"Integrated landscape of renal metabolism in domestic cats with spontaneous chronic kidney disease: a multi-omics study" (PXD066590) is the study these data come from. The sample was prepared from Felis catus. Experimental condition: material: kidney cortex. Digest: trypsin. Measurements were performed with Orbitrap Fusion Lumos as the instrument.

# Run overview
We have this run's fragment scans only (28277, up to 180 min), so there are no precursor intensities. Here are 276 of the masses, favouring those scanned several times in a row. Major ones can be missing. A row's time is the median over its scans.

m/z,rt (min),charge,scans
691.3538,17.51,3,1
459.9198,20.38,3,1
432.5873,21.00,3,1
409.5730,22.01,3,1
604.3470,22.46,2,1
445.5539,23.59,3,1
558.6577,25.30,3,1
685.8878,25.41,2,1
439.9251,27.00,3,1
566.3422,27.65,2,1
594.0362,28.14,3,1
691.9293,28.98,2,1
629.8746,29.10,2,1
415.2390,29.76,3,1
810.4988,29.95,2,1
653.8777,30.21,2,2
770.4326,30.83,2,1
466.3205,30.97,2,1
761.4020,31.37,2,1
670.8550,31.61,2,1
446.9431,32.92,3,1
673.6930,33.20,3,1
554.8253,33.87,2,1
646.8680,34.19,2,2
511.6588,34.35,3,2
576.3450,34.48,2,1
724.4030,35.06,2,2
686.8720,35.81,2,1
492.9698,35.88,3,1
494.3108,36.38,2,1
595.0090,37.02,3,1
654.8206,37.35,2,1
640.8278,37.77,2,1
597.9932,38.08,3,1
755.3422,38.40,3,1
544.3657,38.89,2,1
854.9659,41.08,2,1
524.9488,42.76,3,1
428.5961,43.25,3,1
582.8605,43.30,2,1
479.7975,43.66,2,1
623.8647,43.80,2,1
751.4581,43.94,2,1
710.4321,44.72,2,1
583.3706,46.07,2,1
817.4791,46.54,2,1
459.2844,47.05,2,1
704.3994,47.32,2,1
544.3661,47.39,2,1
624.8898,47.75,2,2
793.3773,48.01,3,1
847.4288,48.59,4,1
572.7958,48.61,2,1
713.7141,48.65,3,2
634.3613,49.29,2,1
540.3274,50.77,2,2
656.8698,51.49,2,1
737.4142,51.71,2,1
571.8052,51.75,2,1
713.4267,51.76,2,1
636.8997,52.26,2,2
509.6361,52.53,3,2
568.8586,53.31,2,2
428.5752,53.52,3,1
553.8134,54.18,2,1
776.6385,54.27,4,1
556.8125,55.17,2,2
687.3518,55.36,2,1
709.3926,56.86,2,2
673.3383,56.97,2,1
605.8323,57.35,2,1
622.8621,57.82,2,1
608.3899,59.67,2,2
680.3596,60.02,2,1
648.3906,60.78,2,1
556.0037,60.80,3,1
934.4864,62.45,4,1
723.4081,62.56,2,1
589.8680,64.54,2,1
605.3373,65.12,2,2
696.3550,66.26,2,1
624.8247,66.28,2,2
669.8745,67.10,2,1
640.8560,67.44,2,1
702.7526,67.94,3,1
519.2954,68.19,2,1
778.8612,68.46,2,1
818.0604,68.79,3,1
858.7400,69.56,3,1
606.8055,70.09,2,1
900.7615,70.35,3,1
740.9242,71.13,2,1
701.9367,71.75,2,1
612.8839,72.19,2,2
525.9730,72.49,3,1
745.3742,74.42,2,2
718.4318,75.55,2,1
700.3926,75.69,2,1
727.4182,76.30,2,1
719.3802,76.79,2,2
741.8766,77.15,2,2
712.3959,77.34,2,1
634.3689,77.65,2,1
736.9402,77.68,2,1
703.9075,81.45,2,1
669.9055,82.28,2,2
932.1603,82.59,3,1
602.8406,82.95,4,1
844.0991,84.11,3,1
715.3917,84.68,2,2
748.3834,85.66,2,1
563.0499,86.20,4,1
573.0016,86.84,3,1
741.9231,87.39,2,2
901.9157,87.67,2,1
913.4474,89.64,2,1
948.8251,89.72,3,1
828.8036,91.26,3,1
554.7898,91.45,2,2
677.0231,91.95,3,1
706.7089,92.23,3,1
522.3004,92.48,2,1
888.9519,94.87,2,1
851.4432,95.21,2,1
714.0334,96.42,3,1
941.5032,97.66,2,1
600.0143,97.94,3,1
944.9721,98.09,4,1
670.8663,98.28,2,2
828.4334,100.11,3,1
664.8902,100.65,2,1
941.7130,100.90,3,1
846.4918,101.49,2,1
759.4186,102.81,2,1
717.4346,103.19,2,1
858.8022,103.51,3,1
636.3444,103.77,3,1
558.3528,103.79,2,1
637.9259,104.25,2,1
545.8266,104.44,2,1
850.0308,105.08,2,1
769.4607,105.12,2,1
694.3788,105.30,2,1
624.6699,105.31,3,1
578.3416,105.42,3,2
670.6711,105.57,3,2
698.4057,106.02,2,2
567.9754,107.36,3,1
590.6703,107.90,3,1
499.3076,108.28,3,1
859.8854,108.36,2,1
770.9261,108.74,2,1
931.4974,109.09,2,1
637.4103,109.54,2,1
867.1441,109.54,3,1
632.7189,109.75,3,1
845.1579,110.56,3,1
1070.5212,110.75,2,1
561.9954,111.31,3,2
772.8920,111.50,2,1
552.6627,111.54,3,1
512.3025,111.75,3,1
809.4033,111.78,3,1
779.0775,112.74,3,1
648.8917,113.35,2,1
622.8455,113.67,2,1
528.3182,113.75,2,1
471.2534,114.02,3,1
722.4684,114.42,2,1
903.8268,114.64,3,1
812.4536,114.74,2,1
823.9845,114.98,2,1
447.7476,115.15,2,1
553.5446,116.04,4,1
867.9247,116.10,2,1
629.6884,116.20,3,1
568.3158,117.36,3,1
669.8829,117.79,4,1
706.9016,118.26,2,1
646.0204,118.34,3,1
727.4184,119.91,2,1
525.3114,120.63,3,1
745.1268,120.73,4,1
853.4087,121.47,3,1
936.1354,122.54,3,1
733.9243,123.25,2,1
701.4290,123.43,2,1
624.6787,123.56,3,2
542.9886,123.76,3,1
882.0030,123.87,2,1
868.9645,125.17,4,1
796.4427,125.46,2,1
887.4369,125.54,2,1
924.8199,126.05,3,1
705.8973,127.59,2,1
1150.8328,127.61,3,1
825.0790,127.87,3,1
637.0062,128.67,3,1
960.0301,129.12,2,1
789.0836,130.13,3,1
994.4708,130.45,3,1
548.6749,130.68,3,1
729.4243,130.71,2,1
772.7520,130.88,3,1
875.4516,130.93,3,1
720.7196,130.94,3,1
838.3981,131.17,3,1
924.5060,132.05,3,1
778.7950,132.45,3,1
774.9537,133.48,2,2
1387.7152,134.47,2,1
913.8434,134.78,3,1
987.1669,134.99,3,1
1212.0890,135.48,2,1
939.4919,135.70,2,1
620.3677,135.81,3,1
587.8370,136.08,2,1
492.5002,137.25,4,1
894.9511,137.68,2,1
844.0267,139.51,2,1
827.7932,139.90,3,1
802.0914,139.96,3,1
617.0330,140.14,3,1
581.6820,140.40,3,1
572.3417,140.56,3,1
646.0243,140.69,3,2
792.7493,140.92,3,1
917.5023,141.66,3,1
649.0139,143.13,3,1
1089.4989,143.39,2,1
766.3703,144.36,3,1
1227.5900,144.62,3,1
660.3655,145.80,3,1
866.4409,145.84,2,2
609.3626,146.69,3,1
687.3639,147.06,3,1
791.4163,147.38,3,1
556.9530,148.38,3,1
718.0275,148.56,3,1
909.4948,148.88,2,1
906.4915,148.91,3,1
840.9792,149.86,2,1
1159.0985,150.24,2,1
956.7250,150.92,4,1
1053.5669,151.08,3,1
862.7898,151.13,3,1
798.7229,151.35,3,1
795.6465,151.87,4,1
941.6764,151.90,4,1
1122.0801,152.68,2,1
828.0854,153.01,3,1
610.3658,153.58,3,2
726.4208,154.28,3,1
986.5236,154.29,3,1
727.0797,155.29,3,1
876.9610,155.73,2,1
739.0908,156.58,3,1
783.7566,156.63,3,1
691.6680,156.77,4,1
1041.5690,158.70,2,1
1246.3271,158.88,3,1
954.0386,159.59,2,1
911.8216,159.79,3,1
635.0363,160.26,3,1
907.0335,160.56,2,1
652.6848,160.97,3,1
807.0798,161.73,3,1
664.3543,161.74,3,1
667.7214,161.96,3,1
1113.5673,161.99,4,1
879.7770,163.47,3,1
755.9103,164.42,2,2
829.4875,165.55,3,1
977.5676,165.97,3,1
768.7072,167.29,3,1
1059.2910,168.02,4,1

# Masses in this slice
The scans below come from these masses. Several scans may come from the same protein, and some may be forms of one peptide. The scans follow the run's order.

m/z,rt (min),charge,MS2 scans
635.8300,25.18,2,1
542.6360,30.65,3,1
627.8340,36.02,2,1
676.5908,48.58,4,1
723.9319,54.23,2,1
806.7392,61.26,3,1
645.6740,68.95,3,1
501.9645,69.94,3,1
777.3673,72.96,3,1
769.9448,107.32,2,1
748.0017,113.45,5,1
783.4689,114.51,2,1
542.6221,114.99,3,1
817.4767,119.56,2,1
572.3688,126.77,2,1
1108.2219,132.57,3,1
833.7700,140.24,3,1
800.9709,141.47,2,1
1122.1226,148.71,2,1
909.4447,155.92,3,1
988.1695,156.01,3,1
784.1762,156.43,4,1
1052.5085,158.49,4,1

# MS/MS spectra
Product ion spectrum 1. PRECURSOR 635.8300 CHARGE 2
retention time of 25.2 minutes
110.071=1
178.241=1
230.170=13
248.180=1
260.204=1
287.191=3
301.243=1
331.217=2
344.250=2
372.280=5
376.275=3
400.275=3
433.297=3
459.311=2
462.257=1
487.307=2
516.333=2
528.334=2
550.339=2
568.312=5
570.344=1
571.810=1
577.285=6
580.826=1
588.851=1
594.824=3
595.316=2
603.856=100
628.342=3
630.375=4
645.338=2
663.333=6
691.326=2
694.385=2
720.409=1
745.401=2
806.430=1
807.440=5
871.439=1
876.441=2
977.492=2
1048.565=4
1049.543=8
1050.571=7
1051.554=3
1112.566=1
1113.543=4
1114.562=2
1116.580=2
Rank 1: [+229.1629]-TMDNM[+15.9949]GK[+229.1629]
Est. probability: 0.90
Marked peaks:
ion	m/z
whole tag	230.170
b3	577.285
a4	663.333
y4-CH4SO	630.375
y1	376.275
y2	433.297
b1	331.217
y5-CH4SO	745.401
y6-CH4SO	876.441
b4	691.326
y3-CH4SO	516.333
b2	462.257

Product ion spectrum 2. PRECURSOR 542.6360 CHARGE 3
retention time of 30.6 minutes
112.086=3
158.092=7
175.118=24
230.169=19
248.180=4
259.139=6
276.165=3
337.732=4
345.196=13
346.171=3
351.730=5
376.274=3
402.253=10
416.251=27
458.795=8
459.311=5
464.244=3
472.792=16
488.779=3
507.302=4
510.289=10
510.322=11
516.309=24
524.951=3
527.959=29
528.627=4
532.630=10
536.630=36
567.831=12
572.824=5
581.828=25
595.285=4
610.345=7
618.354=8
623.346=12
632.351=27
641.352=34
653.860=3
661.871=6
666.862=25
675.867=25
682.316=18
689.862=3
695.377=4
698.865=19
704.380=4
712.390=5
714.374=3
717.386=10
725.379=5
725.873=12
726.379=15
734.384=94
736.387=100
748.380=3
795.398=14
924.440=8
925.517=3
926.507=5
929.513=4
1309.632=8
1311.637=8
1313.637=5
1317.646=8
Rank 1: [+229.1629]-DK[+229.1629]EISMTSTR
Est. probability: 0.99
Marked peaks:
ion	m/z
precursor-H2O(3+)	536.630
y9(2+)	641.352
b7(2+)	632.351
b3(2+)	416.251
b8(2+)	675.867
b6(2+)	581.828
b8-H2O(2+)	666.862
b5(2+)	516.309
y1	175.118
whole tag	230.169
y6	682.316
b4(2+)	472.792
y7	795.398
b1	345.196
b7-H2O(2+)	623.346
b9-H2O(2+)	717.386
y8	924.440
y1-NH3	158.092
y2-NH3	259.139
b2(2+)	351.730
b6-H2O(2+)	572.824
b5-H2O(2+)	507.302
y5	595.285
y3-NH3	346.171
y4	464.244
y2	276.165
R-NH3 immonium	112.086

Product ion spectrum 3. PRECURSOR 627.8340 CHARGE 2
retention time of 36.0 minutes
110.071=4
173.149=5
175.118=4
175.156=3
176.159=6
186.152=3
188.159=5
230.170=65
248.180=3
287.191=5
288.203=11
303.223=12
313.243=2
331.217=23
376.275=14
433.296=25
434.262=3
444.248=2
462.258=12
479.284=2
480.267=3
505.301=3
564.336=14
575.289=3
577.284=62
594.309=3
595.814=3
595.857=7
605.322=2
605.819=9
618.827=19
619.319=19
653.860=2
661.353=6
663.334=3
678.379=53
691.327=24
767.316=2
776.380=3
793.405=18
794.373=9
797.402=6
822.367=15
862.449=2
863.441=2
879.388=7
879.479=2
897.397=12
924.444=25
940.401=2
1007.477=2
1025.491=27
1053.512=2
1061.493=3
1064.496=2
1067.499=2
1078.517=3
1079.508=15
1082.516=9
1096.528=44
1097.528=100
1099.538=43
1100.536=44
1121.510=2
Against scan 1, this peptide measures about 15.99 Da lighter. The peaks in common include scan 1's b1, b2, b3, b4, y1 and y2.
Rank 1: [+229.1629]-TMDNMGK[+229.1629]
Est. probability: 0.99
Marked peaks:
ion	m/z
whole tag	230.170
b3	577.284
y4	678.379
y2	433.296
y6	924.444
b4	691.327
b1	331.217
precursor-NH3(2+)	619.319
precursor-H2O(2+)	618.827
y5	793.405
b5	822.367
y3	564.336
y1	376.275
a1	303.223
b2	462.258
a5	794.373
b6	879.388
y4-NH3	661.353
a2	434.262
a4	663.334
y5-NH3	776.380
b2-H2O	444.248

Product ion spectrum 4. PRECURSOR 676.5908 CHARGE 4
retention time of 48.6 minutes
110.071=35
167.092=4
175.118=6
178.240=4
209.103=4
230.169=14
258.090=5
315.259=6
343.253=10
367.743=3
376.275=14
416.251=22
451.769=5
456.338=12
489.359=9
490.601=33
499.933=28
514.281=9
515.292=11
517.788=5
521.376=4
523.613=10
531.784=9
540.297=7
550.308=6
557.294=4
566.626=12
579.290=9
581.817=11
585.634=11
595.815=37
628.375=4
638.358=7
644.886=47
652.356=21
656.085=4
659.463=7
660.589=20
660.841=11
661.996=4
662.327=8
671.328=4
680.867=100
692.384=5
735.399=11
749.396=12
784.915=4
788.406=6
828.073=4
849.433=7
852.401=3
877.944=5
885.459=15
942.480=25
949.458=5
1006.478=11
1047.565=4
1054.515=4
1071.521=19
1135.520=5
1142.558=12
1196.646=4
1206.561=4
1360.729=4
Rank 1: [+229.1629]-K[+229.1629]EDAC[+57.0215]QLGHAEGPC[+57.0215]LGM[+15.9949]VTR
Est. probability: 0.99
Marked peaks:
ion	m/z
b8(2+)	680.867
b6(2+)	595.815
H immonium	110.071
b9(3+)	499.933
y9-CH4SO	942.480
b3(2+)	416.251
b7(2+)	652.356
precursor-CH4SO(4+)	660.589
y10-CH4SO	1071.521
y8-CH4SO	885.459
whole tag	230.169
b9(2+)	749.396
b11(3+)	566.626
y11-CH4SO	1142.558
y9	1006.478
precursor-CH4SO(4+) 13C	660.841
y5-CH4SO	515.292
b12(3+)	585.634
b10(3+)	523.613
y5	579.290
b5(2+)	531.784
b11(2+)	849.433
y1	175.118
y7-CH4SO	788.406
y10	1135.520
b4(2+)	451.769
y8	949.458
int PC[+57.0215]	258.090
b12(2+)	877.944
b10(2+)	784.915
b15-NH3(2+)	1054.515
int HA	209.103
b14(3+)	671.328
b8	1360.729
y6-CH4SO	628.375
y11	1206.561
y7	852.401

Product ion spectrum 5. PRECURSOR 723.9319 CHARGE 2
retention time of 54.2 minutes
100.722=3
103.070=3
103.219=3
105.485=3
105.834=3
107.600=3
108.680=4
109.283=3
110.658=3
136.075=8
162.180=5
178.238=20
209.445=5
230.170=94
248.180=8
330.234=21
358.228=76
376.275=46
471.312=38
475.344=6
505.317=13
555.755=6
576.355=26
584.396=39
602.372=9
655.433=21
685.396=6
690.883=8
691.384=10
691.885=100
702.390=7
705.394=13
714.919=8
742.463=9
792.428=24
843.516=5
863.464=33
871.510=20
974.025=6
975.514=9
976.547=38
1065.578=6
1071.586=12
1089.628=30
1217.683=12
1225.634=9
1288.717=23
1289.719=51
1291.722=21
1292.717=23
Rank 1: [+229.1629]-QILASEAEK[+229.1629]
Est. probability: 0.99
Marked peaks:
ion	m/z
whole tag	230.170
b1	358.228
y1	376.275
b3	584.396
y7	976.547
b2	471.312
y6	863.464
y8	1089.628
y3	576.355
y5	792.428
a1	330.234
b4	655.433
b6	871.510
y2	505.317
y4	705.394
b8	1071.586
b5	742.463
precursor-H2O(2+)	714.919
a6	843.516

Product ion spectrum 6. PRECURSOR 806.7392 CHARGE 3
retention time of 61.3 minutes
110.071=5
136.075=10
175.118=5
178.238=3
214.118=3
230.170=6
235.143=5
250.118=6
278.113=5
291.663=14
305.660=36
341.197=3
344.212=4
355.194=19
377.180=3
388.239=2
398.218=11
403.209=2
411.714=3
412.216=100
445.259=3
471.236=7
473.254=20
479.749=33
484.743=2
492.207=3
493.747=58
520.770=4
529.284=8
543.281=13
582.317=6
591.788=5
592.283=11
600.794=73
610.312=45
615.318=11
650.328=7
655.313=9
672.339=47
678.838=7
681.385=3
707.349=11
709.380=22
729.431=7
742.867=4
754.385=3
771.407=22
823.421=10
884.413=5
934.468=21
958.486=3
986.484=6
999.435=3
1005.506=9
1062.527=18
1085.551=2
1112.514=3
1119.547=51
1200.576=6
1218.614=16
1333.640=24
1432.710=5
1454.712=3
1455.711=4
Rank 1: [+229.1629]-NEHVNYVDVGGAYVGPTQNR
Est. probability: 0.99
Marked peaks:
ion	m/z
b5(2+)	412.216
b8(2+)	600.794
b6(2+)	493.747
y11	1119.547
y6	672.339
b3	610.312
b3(2+)	305.660
y13	1333.640
y7	771.407
b4	709.380
y8	934.468
b2	473.254
b4(2+)	355.194
y10	1062.527
y12	1218.614
b7(2+)	543.281
y5	615.318
b11(2+)	707.349
b8-NH3(2+)	592.283
b5	823.421
Y immonium	136.075
y6-NH3	655.313
y9	1005.506
b10(2+)	678.838
b9(2+)	650.328
whole tag	230.170
b6	986.484
int NY-CO	250.118
a3	582.317
b8	1200.576
b8-H2O(2+)	591.788
y14	1432.710
int NY	278.113
y1	175.118
H immonium	110.071
b1	344.212
b12(2+)	742.867
int VNY	377.180
a2	445.259
a6	958.486
a4	681.385
int NYVD	492.207
int VN	214.118
y7-NH3	754.385
b6-H2O(2+)	484.743
b5-H2O(2+)	403.209
b7	1085.551

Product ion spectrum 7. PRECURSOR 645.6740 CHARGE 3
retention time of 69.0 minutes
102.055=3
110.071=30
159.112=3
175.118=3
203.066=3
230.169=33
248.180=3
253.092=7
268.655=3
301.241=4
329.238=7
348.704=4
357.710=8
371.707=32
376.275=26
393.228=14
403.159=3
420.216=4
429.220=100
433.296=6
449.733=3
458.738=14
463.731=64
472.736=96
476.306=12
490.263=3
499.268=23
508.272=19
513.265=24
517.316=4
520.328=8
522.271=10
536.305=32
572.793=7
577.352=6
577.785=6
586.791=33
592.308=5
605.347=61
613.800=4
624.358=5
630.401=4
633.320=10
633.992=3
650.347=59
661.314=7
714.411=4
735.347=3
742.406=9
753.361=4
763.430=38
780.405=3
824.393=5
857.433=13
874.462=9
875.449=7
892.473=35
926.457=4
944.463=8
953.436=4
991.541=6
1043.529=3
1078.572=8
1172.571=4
Rank 1: [+229.1629]-VFEHDSVELNC[+57.0215]K[+229.1629]
Est. probability: 0.99
Marked peaks:
ion	m/z
b5(2+)	429.220
b6(2+)	472.736
b6-H2O(2+)	463.731
b3	605.347
y3	650.347
y4	763.430
y5	892.473
whole tag	230.169
b8(2+)	586.791
b4(2+)	371.707
y2	536.305
H immonium	110.071
y1	376.275
b7-H2O(2+)	513.265
b5	857.433
b2	476.306
b7(2+)	522.271
y3-NH3	633.320
b4	742.406
y5-H2O	874.462
b6	944.463
y7	1078.572
b1	329.238
int HD	253.092
y5-NH3	875.449
y6	991.541
a3	577.352
b8-H2O(2+)	577.785
b8	1172.571
b5-H2O(2+)	420.216
b6-H2O	926.457
a1	301.241
a4	714.411
y2(2+)	268.655
int DS	203.066
b7	1043.529
E immonium	102.055

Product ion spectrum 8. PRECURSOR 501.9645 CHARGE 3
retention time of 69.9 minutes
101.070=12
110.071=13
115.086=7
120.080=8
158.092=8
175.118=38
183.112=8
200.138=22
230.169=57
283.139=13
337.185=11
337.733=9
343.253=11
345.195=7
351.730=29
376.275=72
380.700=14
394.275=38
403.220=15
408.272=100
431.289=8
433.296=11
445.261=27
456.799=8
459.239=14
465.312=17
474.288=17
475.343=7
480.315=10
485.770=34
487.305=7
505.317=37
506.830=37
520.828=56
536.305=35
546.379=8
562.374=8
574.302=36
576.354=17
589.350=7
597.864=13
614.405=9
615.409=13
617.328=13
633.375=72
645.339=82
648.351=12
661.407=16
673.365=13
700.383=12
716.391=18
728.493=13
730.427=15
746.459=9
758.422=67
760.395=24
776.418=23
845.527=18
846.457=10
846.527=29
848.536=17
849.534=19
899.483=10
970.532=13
Rank 1: [+229.1629]-TGGEALLGAEK[+229.1629]
Est. probability: 0.99
Marked peaks:
ion	m/z
b5	645.339
y4	633.375
y1	376.275
b6	758.422
whole tag	230.169
y2	505.317
b4	574.302
b3	445.261
y3	576.354
a6	730.427
y5	746.459
y2-H2O	487.305

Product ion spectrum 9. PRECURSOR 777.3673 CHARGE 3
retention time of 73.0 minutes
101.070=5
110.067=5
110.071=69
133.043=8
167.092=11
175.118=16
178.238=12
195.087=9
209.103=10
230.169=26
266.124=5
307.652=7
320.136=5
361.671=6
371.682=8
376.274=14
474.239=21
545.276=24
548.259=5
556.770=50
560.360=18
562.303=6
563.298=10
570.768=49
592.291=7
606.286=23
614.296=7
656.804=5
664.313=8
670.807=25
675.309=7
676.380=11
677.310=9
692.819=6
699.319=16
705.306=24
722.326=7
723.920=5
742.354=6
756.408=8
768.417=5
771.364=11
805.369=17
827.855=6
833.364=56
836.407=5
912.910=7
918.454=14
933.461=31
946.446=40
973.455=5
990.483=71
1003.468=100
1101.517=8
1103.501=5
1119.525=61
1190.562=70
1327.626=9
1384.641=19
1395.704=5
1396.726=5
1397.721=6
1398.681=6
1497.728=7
Rank 1: [+229.1629]-EDAC[+57.0215]QLGHAEGPC[+57.0215]LGMVTR
Est. probability: 0.99
Marked peaks:
ion	m/z
b7	1003.468
y9	990.483
y11	1190.562
H immonium	110.071
y10	1119.525
b5	833.364
b8(2+)	570.768
b6	946.446
y8	933.461
whole tag	230.169
b10(2+)	670.807
b3	545.276
b4	705.306
b9(2+)	606.286
b2	474.239
y13	1384.641
a5	805.369
b11(2+)	699.319
y1	175.118
a6	918.454
y6	676.380
precursor-H2O(3+)	771.364
int GH-CO	167.092
y5	563.298
int HA	209.103
y12	1327.626
int GH	195.087
a4	677.310
C(cam) immonium	133.043
y12(2+)	664.313
y10-H2O	1101.517
y14	1497.728
b15(2+)	912.910
b13(2+)	827.855
y13(2+)	692.819
y7	836.407
Q immonium	101.070
y9-NH3	973.455
int GHA	266.124

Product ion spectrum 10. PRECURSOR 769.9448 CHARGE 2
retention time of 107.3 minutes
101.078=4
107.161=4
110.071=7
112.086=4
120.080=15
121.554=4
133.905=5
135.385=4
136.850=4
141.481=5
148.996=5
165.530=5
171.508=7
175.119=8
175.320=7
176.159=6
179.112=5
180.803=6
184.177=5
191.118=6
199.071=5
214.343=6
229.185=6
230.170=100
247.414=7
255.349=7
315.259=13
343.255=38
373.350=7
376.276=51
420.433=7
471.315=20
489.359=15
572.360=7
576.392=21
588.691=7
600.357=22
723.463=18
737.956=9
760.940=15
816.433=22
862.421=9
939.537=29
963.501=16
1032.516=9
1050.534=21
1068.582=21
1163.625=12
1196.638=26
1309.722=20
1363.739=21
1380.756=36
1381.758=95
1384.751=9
Rank 1: [+229.1629]-LQESEFSIK[+229.1629]
Est. probability: 0.99
Marked peaks:
ion	m/z
whole tag	230.170
y1	376.276
b1	343.255
y6	939.537
y8	1196.638
b3	600.357
b5	816.433
y7	1068.582
b7	1050.534
y3	576.392
b2	471.315
y4	723.463
b6	963.501
F immonium	120.080
precursor-H2O(2+)	760.940
y2	489.359
a1	315.259
b8	1163.625
b7-H2O	1032.516
a3	572.360

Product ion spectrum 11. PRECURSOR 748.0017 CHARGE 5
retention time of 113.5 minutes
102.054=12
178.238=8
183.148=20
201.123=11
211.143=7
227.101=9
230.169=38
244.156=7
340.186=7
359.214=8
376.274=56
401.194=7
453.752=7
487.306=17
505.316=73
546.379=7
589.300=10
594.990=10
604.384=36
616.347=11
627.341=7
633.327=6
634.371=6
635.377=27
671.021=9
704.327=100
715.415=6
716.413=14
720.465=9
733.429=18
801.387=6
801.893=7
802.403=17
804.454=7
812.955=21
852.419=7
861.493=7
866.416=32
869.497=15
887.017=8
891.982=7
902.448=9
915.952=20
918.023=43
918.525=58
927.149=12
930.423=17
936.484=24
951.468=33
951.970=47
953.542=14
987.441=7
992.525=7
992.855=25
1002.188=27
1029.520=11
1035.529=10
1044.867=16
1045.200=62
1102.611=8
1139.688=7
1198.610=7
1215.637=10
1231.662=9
Rank 1: [+229.1629]-ETEDPEGEEK[+229.1629]EVAPLEAERPLPVEVEK[+229.1629]
Est. probability: 0.99
Marked peaks:
ion	m/z
b4	704.327
y2	505.316
y14(2+) 13C	918.525
y1	376.274
b13(2+) 13C	951.970
y14(2+)	918.023
whole tag	230.169
y3	604.384
b13(2+)	951.468
b11(2+)	866.416
int PLPVEV	635.377
b21(3+)	936.484
y12(2+)	812.955
int PL-CO	183.148
b12(2+)	915.952
y4	733.429
b6	930.423
y2-H2O	487.306
b24(3+)	1044.867
y13(2+)	869.497
y15(2+)	953.542
E immonium	102.054
int EEK[+229.1629]	616.347
b3	589.300
int PE	227.101
b1	359.214
b7	987.441
y2-H2O(2+)	244.156
int PL	211.143
int PLE	340.186
y8	1139.688
b10(2+)	801.893
y4-H2O	715.415
b5	801.387

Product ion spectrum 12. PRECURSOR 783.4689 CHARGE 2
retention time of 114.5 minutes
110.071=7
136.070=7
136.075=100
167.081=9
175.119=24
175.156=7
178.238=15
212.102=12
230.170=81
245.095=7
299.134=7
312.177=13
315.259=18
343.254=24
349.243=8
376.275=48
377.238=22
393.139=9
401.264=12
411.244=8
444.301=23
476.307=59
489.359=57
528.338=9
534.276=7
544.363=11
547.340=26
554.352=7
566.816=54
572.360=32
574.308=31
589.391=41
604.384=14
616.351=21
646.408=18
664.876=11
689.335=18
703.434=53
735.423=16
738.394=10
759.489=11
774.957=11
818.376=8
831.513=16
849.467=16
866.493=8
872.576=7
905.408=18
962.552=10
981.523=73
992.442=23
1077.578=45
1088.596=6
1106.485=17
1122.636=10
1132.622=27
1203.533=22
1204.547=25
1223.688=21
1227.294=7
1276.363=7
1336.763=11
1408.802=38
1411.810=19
Rank 1: [+229.1629]-LTQYNIDIK[+229.1629]
Est. probability: 0.99
Marked peaks:
ion	m/z
Y immonium	136.075
whole tag	230.170
y2	489.359
y1	376.275
b7	1077.578
b3	572.360
b1	343.254
b2	444.301
y8	1223.688
a1	315.259
b4	735.423
b5	849.467
y5	831.513
y3	604.384
precursor-NH3(2+)	774.957
a3	544.363
b6	962.552
y7	1122.636
b3-H2O	554.352
Apparently also in the isolation window: [+229.1629]-FVINYDYPNSSEDYVHR/3 at m/z 783.04, with y1 175.119, y2 312.177, y3 411.244, b2 476.307, y4 574.308, b3 589.391, y5 689.335, b4 703.434, y6 818.376, b5 866.493, y7 905.408, b6 981.523, y8 992.442, y9 1106.485, y10 1203.533

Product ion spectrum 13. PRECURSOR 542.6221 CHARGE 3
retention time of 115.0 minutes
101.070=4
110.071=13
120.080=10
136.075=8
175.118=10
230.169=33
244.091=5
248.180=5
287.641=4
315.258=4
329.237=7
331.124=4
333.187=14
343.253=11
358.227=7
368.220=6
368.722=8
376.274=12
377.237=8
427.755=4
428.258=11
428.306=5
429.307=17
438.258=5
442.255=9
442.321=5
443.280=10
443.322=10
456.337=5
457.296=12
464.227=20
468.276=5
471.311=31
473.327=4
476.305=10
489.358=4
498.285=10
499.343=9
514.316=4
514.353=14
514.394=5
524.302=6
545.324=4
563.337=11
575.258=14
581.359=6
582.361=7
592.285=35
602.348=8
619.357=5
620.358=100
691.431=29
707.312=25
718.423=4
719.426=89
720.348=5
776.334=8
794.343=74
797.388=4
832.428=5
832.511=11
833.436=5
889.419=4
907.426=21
Rank 1: [+229.1629]-FVSGVLSDQMSAR
Est. probability: 0.99
Marked peaks:
ion	m/z
b4	620.358
b5	719.426
y7	794.343
y5	592.285
whole tag	230.169
a5	691.431
y6	707.312
y8	907.426
y4	464.227
y5-NH3	575.258
y3	333.187
b3	563.337
b6	832.511
b2	476.305
F immonium	120.080
y1	175.118
b4-H2O	602.348
y7-H2O	776.334
b1	377.237
int DQ	244.091
y5-H2O(2+)	287.641
y8-H2O	889.419
int SDQ	331.124
b3-H2O	545.324
Q immonium	101.070

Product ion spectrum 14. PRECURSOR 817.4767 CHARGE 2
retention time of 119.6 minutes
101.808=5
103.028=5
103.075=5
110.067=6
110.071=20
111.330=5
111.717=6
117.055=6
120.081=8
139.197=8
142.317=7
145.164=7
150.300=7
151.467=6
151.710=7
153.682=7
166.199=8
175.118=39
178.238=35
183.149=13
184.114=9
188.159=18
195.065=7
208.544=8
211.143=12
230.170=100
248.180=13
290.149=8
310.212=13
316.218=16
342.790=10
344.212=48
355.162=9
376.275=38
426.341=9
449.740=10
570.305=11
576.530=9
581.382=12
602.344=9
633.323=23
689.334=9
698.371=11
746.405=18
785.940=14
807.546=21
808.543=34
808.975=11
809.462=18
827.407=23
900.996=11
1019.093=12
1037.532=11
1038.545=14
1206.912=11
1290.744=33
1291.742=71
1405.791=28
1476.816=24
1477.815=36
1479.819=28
Rank 1: [+229.1629]-NPEQEPIPLVLR
Est. probability: 0.99
Marked peaks:
ion	m/z
whole tag	230.170
b1	344.212
y1	175.118
y11	1290.744
b5	827.407
y7	807.546
a1	316.218
b7 13C	1038.545
int PLV	310.212
b7	1037.532
precursor-NH3(2+)	808.975
b3	570.305
b4	698.371
int PEQ	355.162

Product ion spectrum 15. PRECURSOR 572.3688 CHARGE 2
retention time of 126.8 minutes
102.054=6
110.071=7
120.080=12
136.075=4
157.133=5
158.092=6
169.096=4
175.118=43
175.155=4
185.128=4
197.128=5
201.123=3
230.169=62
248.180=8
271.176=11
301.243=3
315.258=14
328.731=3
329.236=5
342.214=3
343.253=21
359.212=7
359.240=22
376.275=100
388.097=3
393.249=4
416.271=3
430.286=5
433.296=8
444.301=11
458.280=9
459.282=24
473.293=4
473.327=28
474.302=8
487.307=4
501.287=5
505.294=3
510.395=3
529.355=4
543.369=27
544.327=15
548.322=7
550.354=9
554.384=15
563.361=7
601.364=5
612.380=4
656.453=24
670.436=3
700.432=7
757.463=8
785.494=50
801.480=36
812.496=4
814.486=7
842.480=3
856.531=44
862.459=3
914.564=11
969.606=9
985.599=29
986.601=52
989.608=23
Rank 1: [+229.1629]-ITVLEALR
Est. probability: 0.99
Marked peaks:
ion	m/z
whole tag	230.169
b5	785.494
b6	856.531
y1	175.118
y7	801.480
b3	543.369
b4	656.453
y3	359.240
b1	343.253
a1	315.258
y2-NH3	271.176
b2	444.301
b7	969.606
y6	700.432
precursor-H2O(2+)	563.361
y1-NH3	158.092
E immonium	102.054
y5	601.364
y3-NH3	342.214

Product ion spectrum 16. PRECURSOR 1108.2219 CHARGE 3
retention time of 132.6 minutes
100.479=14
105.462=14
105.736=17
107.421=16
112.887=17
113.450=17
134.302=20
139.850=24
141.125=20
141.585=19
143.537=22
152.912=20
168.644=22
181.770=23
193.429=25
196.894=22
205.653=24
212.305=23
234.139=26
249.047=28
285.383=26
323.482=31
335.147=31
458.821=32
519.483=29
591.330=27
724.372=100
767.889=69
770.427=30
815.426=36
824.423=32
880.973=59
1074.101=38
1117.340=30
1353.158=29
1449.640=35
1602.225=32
Rank 1: [+229.1629]-RPVTYVDQSGDSIIIETLNHEVYEC[+57.0215]R
Est. probability: 0.60
Marked peaks:
ion	m/z
b11(2+)	724.372
b12(2+)	767.889
b14(2+)	880.973
b13-H2O(2+)	815.426
y11	1449.640
b13(2+)	824.423
y2	335.147

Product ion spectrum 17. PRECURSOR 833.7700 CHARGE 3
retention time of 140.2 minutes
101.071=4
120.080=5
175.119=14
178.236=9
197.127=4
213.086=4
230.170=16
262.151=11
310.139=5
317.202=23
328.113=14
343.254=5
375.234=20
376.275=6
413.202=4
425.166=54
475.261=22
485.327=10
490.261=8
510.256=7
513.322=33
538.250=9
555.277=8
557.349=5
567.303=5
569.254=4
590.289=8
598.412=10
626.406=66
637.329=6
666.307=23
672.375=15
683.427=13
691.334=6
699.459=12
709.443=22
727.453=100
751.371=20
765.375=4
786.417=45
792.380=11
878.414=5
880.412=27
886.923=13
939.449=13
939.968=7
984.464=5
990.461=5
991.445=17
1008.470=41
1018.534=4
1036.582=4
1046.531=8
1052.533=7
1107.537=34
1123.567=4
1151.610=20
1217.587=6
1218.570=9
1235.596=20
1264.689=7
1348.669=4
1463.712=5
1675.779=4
Rank 1: [+229.1629]-SPVLTPPDDIQVQENFDISR
Est. probability: 0.99
Marked peaks:
ion	m/z
b5	727.453
b4	626.406
int PPDD	425.166
y8	1008.470
y9	1107.537
b3	513.322
y7	880.412
b1	317.202
int PPDDIQ	666.307
b5-H2O	709.443
y6	751.371
b9	1151.610
y10	1235.596
y3	375.234
y8-NH3	991.445
whole tag	230.170
y1	175.119
int PDD	328.113
y15(2+)	886.923
a5	699.459
y2	262.151
a4	598.412
a3	485.327
int PPDDI	538.250
y10-NH3	1218.570
y4	490.261
b10	1264.689
y5	637.329
y10-H2O	1217.587
int PPD	310.139
F immonium	120.080
y12	1463.712
y8-H2O	990.461
y15-NH3(2+)	878.414
Q immonium	101.071
y14	1675.779
int PDDIQ	569.254
int PD	213.086
b8	1036.582
int PV	197.127

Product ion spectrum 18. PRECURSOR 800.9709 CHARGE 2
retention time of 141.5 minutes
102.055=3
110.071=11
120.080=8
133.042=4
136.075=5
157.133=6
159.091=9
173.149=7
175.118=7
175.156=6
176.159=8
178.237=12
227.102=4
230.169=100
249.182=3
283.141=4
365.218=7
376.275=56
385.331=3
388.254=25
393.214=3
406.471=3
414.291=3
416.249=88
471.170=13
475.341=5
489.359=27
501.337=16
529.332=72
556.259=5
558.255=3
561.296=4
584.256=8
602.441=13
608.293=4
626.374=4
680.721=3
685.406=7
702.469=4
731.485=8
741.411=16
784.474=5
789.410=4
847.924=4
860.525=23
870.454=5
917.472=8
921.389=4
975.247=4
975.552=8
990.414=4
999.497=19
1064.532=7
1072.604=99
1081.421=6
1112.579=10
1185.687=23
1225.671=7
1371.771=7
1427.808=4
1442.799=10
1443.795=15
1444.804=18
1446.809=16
Rank 1: [+229.1629]-WLPDEEILK[+229.1629]
Est. probability: 0.99
Marked peaks:
ion	m/z
whole tag	230.169
y7	1072.604
b1	416.249
b2	529.332
y1	376.275
y2	489.359
a1	388.254
y5	860.525
y8	1185.687
b6	999.497
b4	741.411
a2	501.337
y3	602.441
int PDEE	471.170
b7	1112.579
W immonium	159.091
y4	731.485
y6	975.552
int PDEEI	584.256
b8	1225.671
b5	870.454
E immonium	102.055
Apparently also in the isolation window: [+229.1629]-DQGSC[+57.0215]GSC[+57.0215]WAFGAVEAISDR/3 at m/z 801.36, with y1 175.118, y5 561.296, y7 789.410, y9 917.472, b7 921.389, y10 1064.532, b8 1081.421

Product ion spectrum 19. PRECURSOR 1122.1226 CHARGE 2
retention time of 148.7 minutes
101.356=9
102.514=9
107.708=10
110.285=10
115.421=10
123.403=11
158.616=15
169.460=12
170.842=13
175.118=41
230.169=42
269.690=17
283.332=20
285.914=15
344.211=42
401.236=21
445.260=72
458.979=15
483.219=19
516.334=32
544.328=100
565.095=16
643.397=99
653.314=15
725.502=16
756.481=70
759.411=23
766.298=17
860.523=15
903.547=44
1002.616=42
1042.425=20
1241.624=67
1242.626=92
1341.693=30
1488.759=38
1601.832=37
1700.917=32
Rank 1: [+229.1629]-NTVVLFVPQQEAWVVER
Est. probability: 0.99
Marked peaks:
ion	m/z
b3	544.328
b4	643.397
y10 13C	1242.626
b2	445.260
b5	756.481
y10	1241.624
b6	903.547
b1	344.211
whole tag	230.169
b7	1002.616
y1	175.118
a3	516.334
y6	759.411
int PQQE	483.219

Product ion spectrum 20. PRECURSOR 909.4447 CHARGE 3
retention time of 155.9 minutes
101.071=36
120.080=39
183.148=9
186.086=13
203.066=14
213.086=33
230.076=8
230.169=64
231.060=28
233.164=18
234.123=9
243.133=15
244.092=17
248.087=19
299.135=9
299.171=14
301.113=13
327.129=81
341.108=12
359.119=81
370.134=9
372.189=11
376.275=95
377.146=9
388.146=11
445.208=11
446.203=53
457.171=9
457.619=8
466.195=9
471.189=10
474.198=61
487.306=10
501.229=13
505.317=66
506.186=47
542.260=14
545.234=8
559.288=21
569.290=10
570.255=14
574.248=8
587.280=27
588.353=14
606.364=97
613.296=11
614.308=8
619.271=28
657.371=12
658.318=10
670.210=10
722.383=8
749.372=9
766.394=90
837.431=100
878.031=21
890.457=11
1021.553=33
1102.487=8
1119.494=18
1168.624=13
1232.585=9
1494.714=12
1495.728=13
Rank 1: DDQFLSDGQLLPDNFIAAC[+57.0215]TEK[+229.1629]
Est. probability: 0.99
Marked peaks:
ion	m/z
y5	837.431
y3	606.364
y1	376.275
y4	766.394
int PDN	327.129
b3	359.119
y2	505.317
whole tag	230.169
int PDNF	474.198
b4	506.186
F immonium	120.080
Q immonium	101.071
y7	1021.553
int PD	213.086
b5	619.271
b2	231.060
int PDNFI	587.280
b10	1119.494
int DQ	244.092
y3-H2O	588.353
a2	203.066
int GQL	299.171
y8	1168.624
int DGQ	301.113
int GQ	186.086
b3-H2O	341.108
int SDGQ	388.146
y6-H2O	890.457
y2-H2O	487.306
int PDNFIA	658.318
int DNF	377.146
b11	1232.585
y4-NH3	749.372
int DN	230.076

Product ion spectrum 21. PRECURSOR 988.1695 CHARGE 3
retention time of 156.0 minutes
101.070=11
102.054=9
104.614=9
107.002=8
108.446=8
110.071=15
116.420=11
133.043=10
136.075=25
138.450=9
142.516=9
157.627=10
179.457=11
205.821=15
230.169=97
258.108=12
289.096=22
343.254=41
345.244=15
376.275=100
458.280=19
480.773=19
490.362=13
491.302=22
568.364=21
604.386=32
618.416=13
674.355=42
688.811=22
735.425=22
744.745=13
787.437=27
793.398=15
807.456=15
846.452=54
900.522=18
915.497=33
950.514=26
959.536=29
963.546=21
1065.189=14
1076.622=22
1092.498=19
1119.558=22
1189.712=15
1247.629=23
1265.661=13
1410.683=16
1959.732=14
Rank 1: [+229.1629]-LPQYDLC[+57.0215]QYVTSSDLSQMLDK[+229.1629]
Est. probability: 0.99
Marked peaks:
ion	m/z
y1	376.275
whole tag	230.169
b5	846.452
b1	343.254
y3	604.386
b6	959.536
y6	950.514
Y immonium	136.075
b8	1247.629
int C[+57.0215]Q	289.096
y4	735.425
y2	491.302
b7	1119.558
b3	568.364
b9	1410.683
y9	1265.661
Q immonium	101.070
C(cam) immonium	133.043

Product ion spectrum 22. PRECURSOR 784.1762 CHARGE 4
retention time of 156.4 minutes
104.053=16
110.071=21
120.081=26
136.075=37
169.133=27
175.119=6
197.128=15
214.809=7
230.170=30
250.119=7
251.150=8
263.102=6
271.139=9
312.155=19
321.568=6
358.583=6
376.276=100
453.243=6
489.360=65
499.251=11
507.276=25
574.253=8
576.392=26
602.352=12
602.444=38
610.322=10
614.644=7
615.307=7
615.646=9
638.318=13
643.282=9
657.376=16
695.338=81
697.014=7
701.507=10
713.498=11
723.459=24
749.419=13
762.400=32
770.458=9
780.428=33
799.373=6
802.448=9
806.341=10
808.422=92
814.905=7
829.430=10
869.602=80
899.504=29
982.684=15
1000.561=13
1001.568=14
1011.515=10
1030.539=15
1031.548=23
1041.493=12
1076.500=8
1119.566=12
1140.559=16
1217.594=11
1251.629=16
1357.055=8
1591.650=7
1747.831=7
Rank 1: [+229.1629]-YNMGLPVDFDQYNDLHLPAVILK[+229.1629]
Est. probability: 0.99
Marked peaks:
ion	m/z
y1	376.276
b5	808.422
b4	695.338
y6	869.602
y2	489.360
y3	602.444
Y immonium	136.075
a5	780.428
whole tag	230.170
int PV-CO	169.133
F immonium	120.081
b2	507.276
H immonium	110.071
int PVD	312.155
M immonium	104.053
int PV	197.128
y7	982.684
b3	638.318
b8	1119.566
y4	701.507
a3	610.322
int LH	251.150
int PVDFD	574.253
b16(2+)	1076.500
int DF	263.102
Apparently also in the isolation window: [+229.1629]-IAQDLEMYGVNYFSIK[+229.1629]/3 at m/z 783.76, with y3 576.392, b4 657.376, y4 723.459, b5 770.458, b6 899.504, y6 1000.561, b7 1030.539

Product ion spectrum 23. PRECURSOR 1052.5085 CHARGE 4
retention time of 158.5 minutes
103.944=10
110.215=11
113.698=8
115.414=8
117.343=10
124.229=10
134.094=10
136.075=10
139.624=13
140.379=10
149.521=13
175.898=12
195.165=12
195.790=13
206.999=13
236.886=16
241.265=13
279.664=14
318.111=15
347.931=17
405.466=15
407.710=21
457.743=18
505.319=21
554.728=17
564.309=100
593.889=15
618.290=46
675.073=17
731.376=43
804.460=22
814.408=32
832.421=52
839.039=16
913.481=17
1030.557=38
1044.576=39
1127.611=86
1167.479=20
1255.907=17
Rank 1: none found

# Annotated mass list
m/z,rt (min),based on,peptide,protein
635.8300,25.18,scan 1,[+229.1629]-TMDNM[+15.9949]GK[+229.1629],MAOA
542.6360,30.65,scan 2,[+229.1629]-DK[+229.1629]EISMTSTR,AMBP
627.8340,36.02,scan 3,[+229.1629]-TMDNMGK[+229.1629],MAOA
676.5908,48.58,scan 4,[+229.1629]-K[+229.1629]EDAC[+57.0215]QLGHAEGPC[+57.0215]LGM[+15.9949]VTR,AMBP
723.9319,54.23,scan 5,[+229.1629]-QILASEAEK[+229.1629],STOML2
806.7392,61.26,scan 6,[+229.1629]-NEHVNYVDVGGAYVGPTQNR,MAOA
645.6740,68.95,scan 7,[+229.1629]-VFEHDSVELNC[+57.0215]K[+229.1629],ESD
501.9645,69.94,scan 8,[+229.1629]-TGGEALLGAEK[+229.1629],PALM3
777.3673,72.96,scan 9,[+229.1629]-EDAC[+57.0215]QLGHAEGPC[+57.0215]LGMVTR,AMBP
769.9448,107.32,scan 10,[+229.1629]-LQESEFSIK[+229.1629],HNMT
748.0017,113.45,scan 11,[+229.1629]-ETEDPEGEEK[+229.1629]EVAPLEAERPLPVEVEK[+229.1629],HDGF
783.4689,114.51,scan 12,[+229.1629]-LTQYNIDIK[+229.1629],ITIH1
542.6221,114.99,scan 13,[+229.1629]-FVSGVLSDQMSAR,SLC37A4
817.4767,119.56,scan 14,[+229.1629]-NPEQEPIPLVLR,ARHGAP1
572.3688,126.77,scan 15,[+229.1629]-ITVLEALR,ATAD3A
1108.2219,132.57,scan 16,[+229.1629]-RPVTYVDQSGDSIIIETLNHEVYEC[+57.0215]R (uncertain),"MAOA, if the peptide is right"
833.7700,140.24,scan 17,[+229.1629]-SPVLTPPDDIQVQENFDISR,AMBP
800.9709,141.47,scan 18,[+229.1629]-WLPDEEILK[+229.1629],RO60
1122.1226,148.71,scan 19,[+229.1629]-NTVVLFVPQQEAWVVER,STOML2
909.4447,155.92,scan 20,DDQFLSDGQLLPDNFIAAC[+57.0215]TEK[+229.1629],ESD
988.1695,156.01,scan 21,[+229.1629]-LPQYDLC[+57.0215]QYVTSSDLSQMLDK[+229.1629],HNMT
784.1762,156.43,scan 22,[+229.1629]-YNMGLPVDFDQYNDLHLPAVILK[+229.1629],ARHGAP1
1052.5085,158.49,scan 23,unassigned,-

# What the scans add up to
- Scans 1, 3 and 6: 2 peptides of Amine oxidase (MAOA, A0ABI7VTN5). These scans cover residues 656-675 and 729-735 of its 1126 residues. Scan 16 may belong here too.
- Scans 2, 4, 9 and 17: 4 peptides of Protein AMBP (AMBP, E1CJT2). These scans cover residues 20-39, 76-85 and 227-246 of its 352 residues.
- Scans 5 and 19: 2 peptides of Band 7 domain-containing protein (STOML2, A0ABI7WVI0). These scans cover residues 35-51 and 225-233 of its 356 residues.
- Scans 7 and 20: 2 peptides of S-formylglutathione hydrolase (ESD, A0ABI7ZFB1). These scans cover residues 18-29 and 225-246 of its 282 residues.
- Scans 10 and 21: 2 peptides of Histamine N-methyltransferase (HNMT, A0ABI7YUR2). These scans cover residues 190-210 and 266-274 of its 292 residues.
- Scans 14 and 22: 2 peptides of Rho GTPase activating protein 1 (ARHGAP1, A0ABI7XR39). These scans cover residues 263-274 and 307-329 of its 449 residues.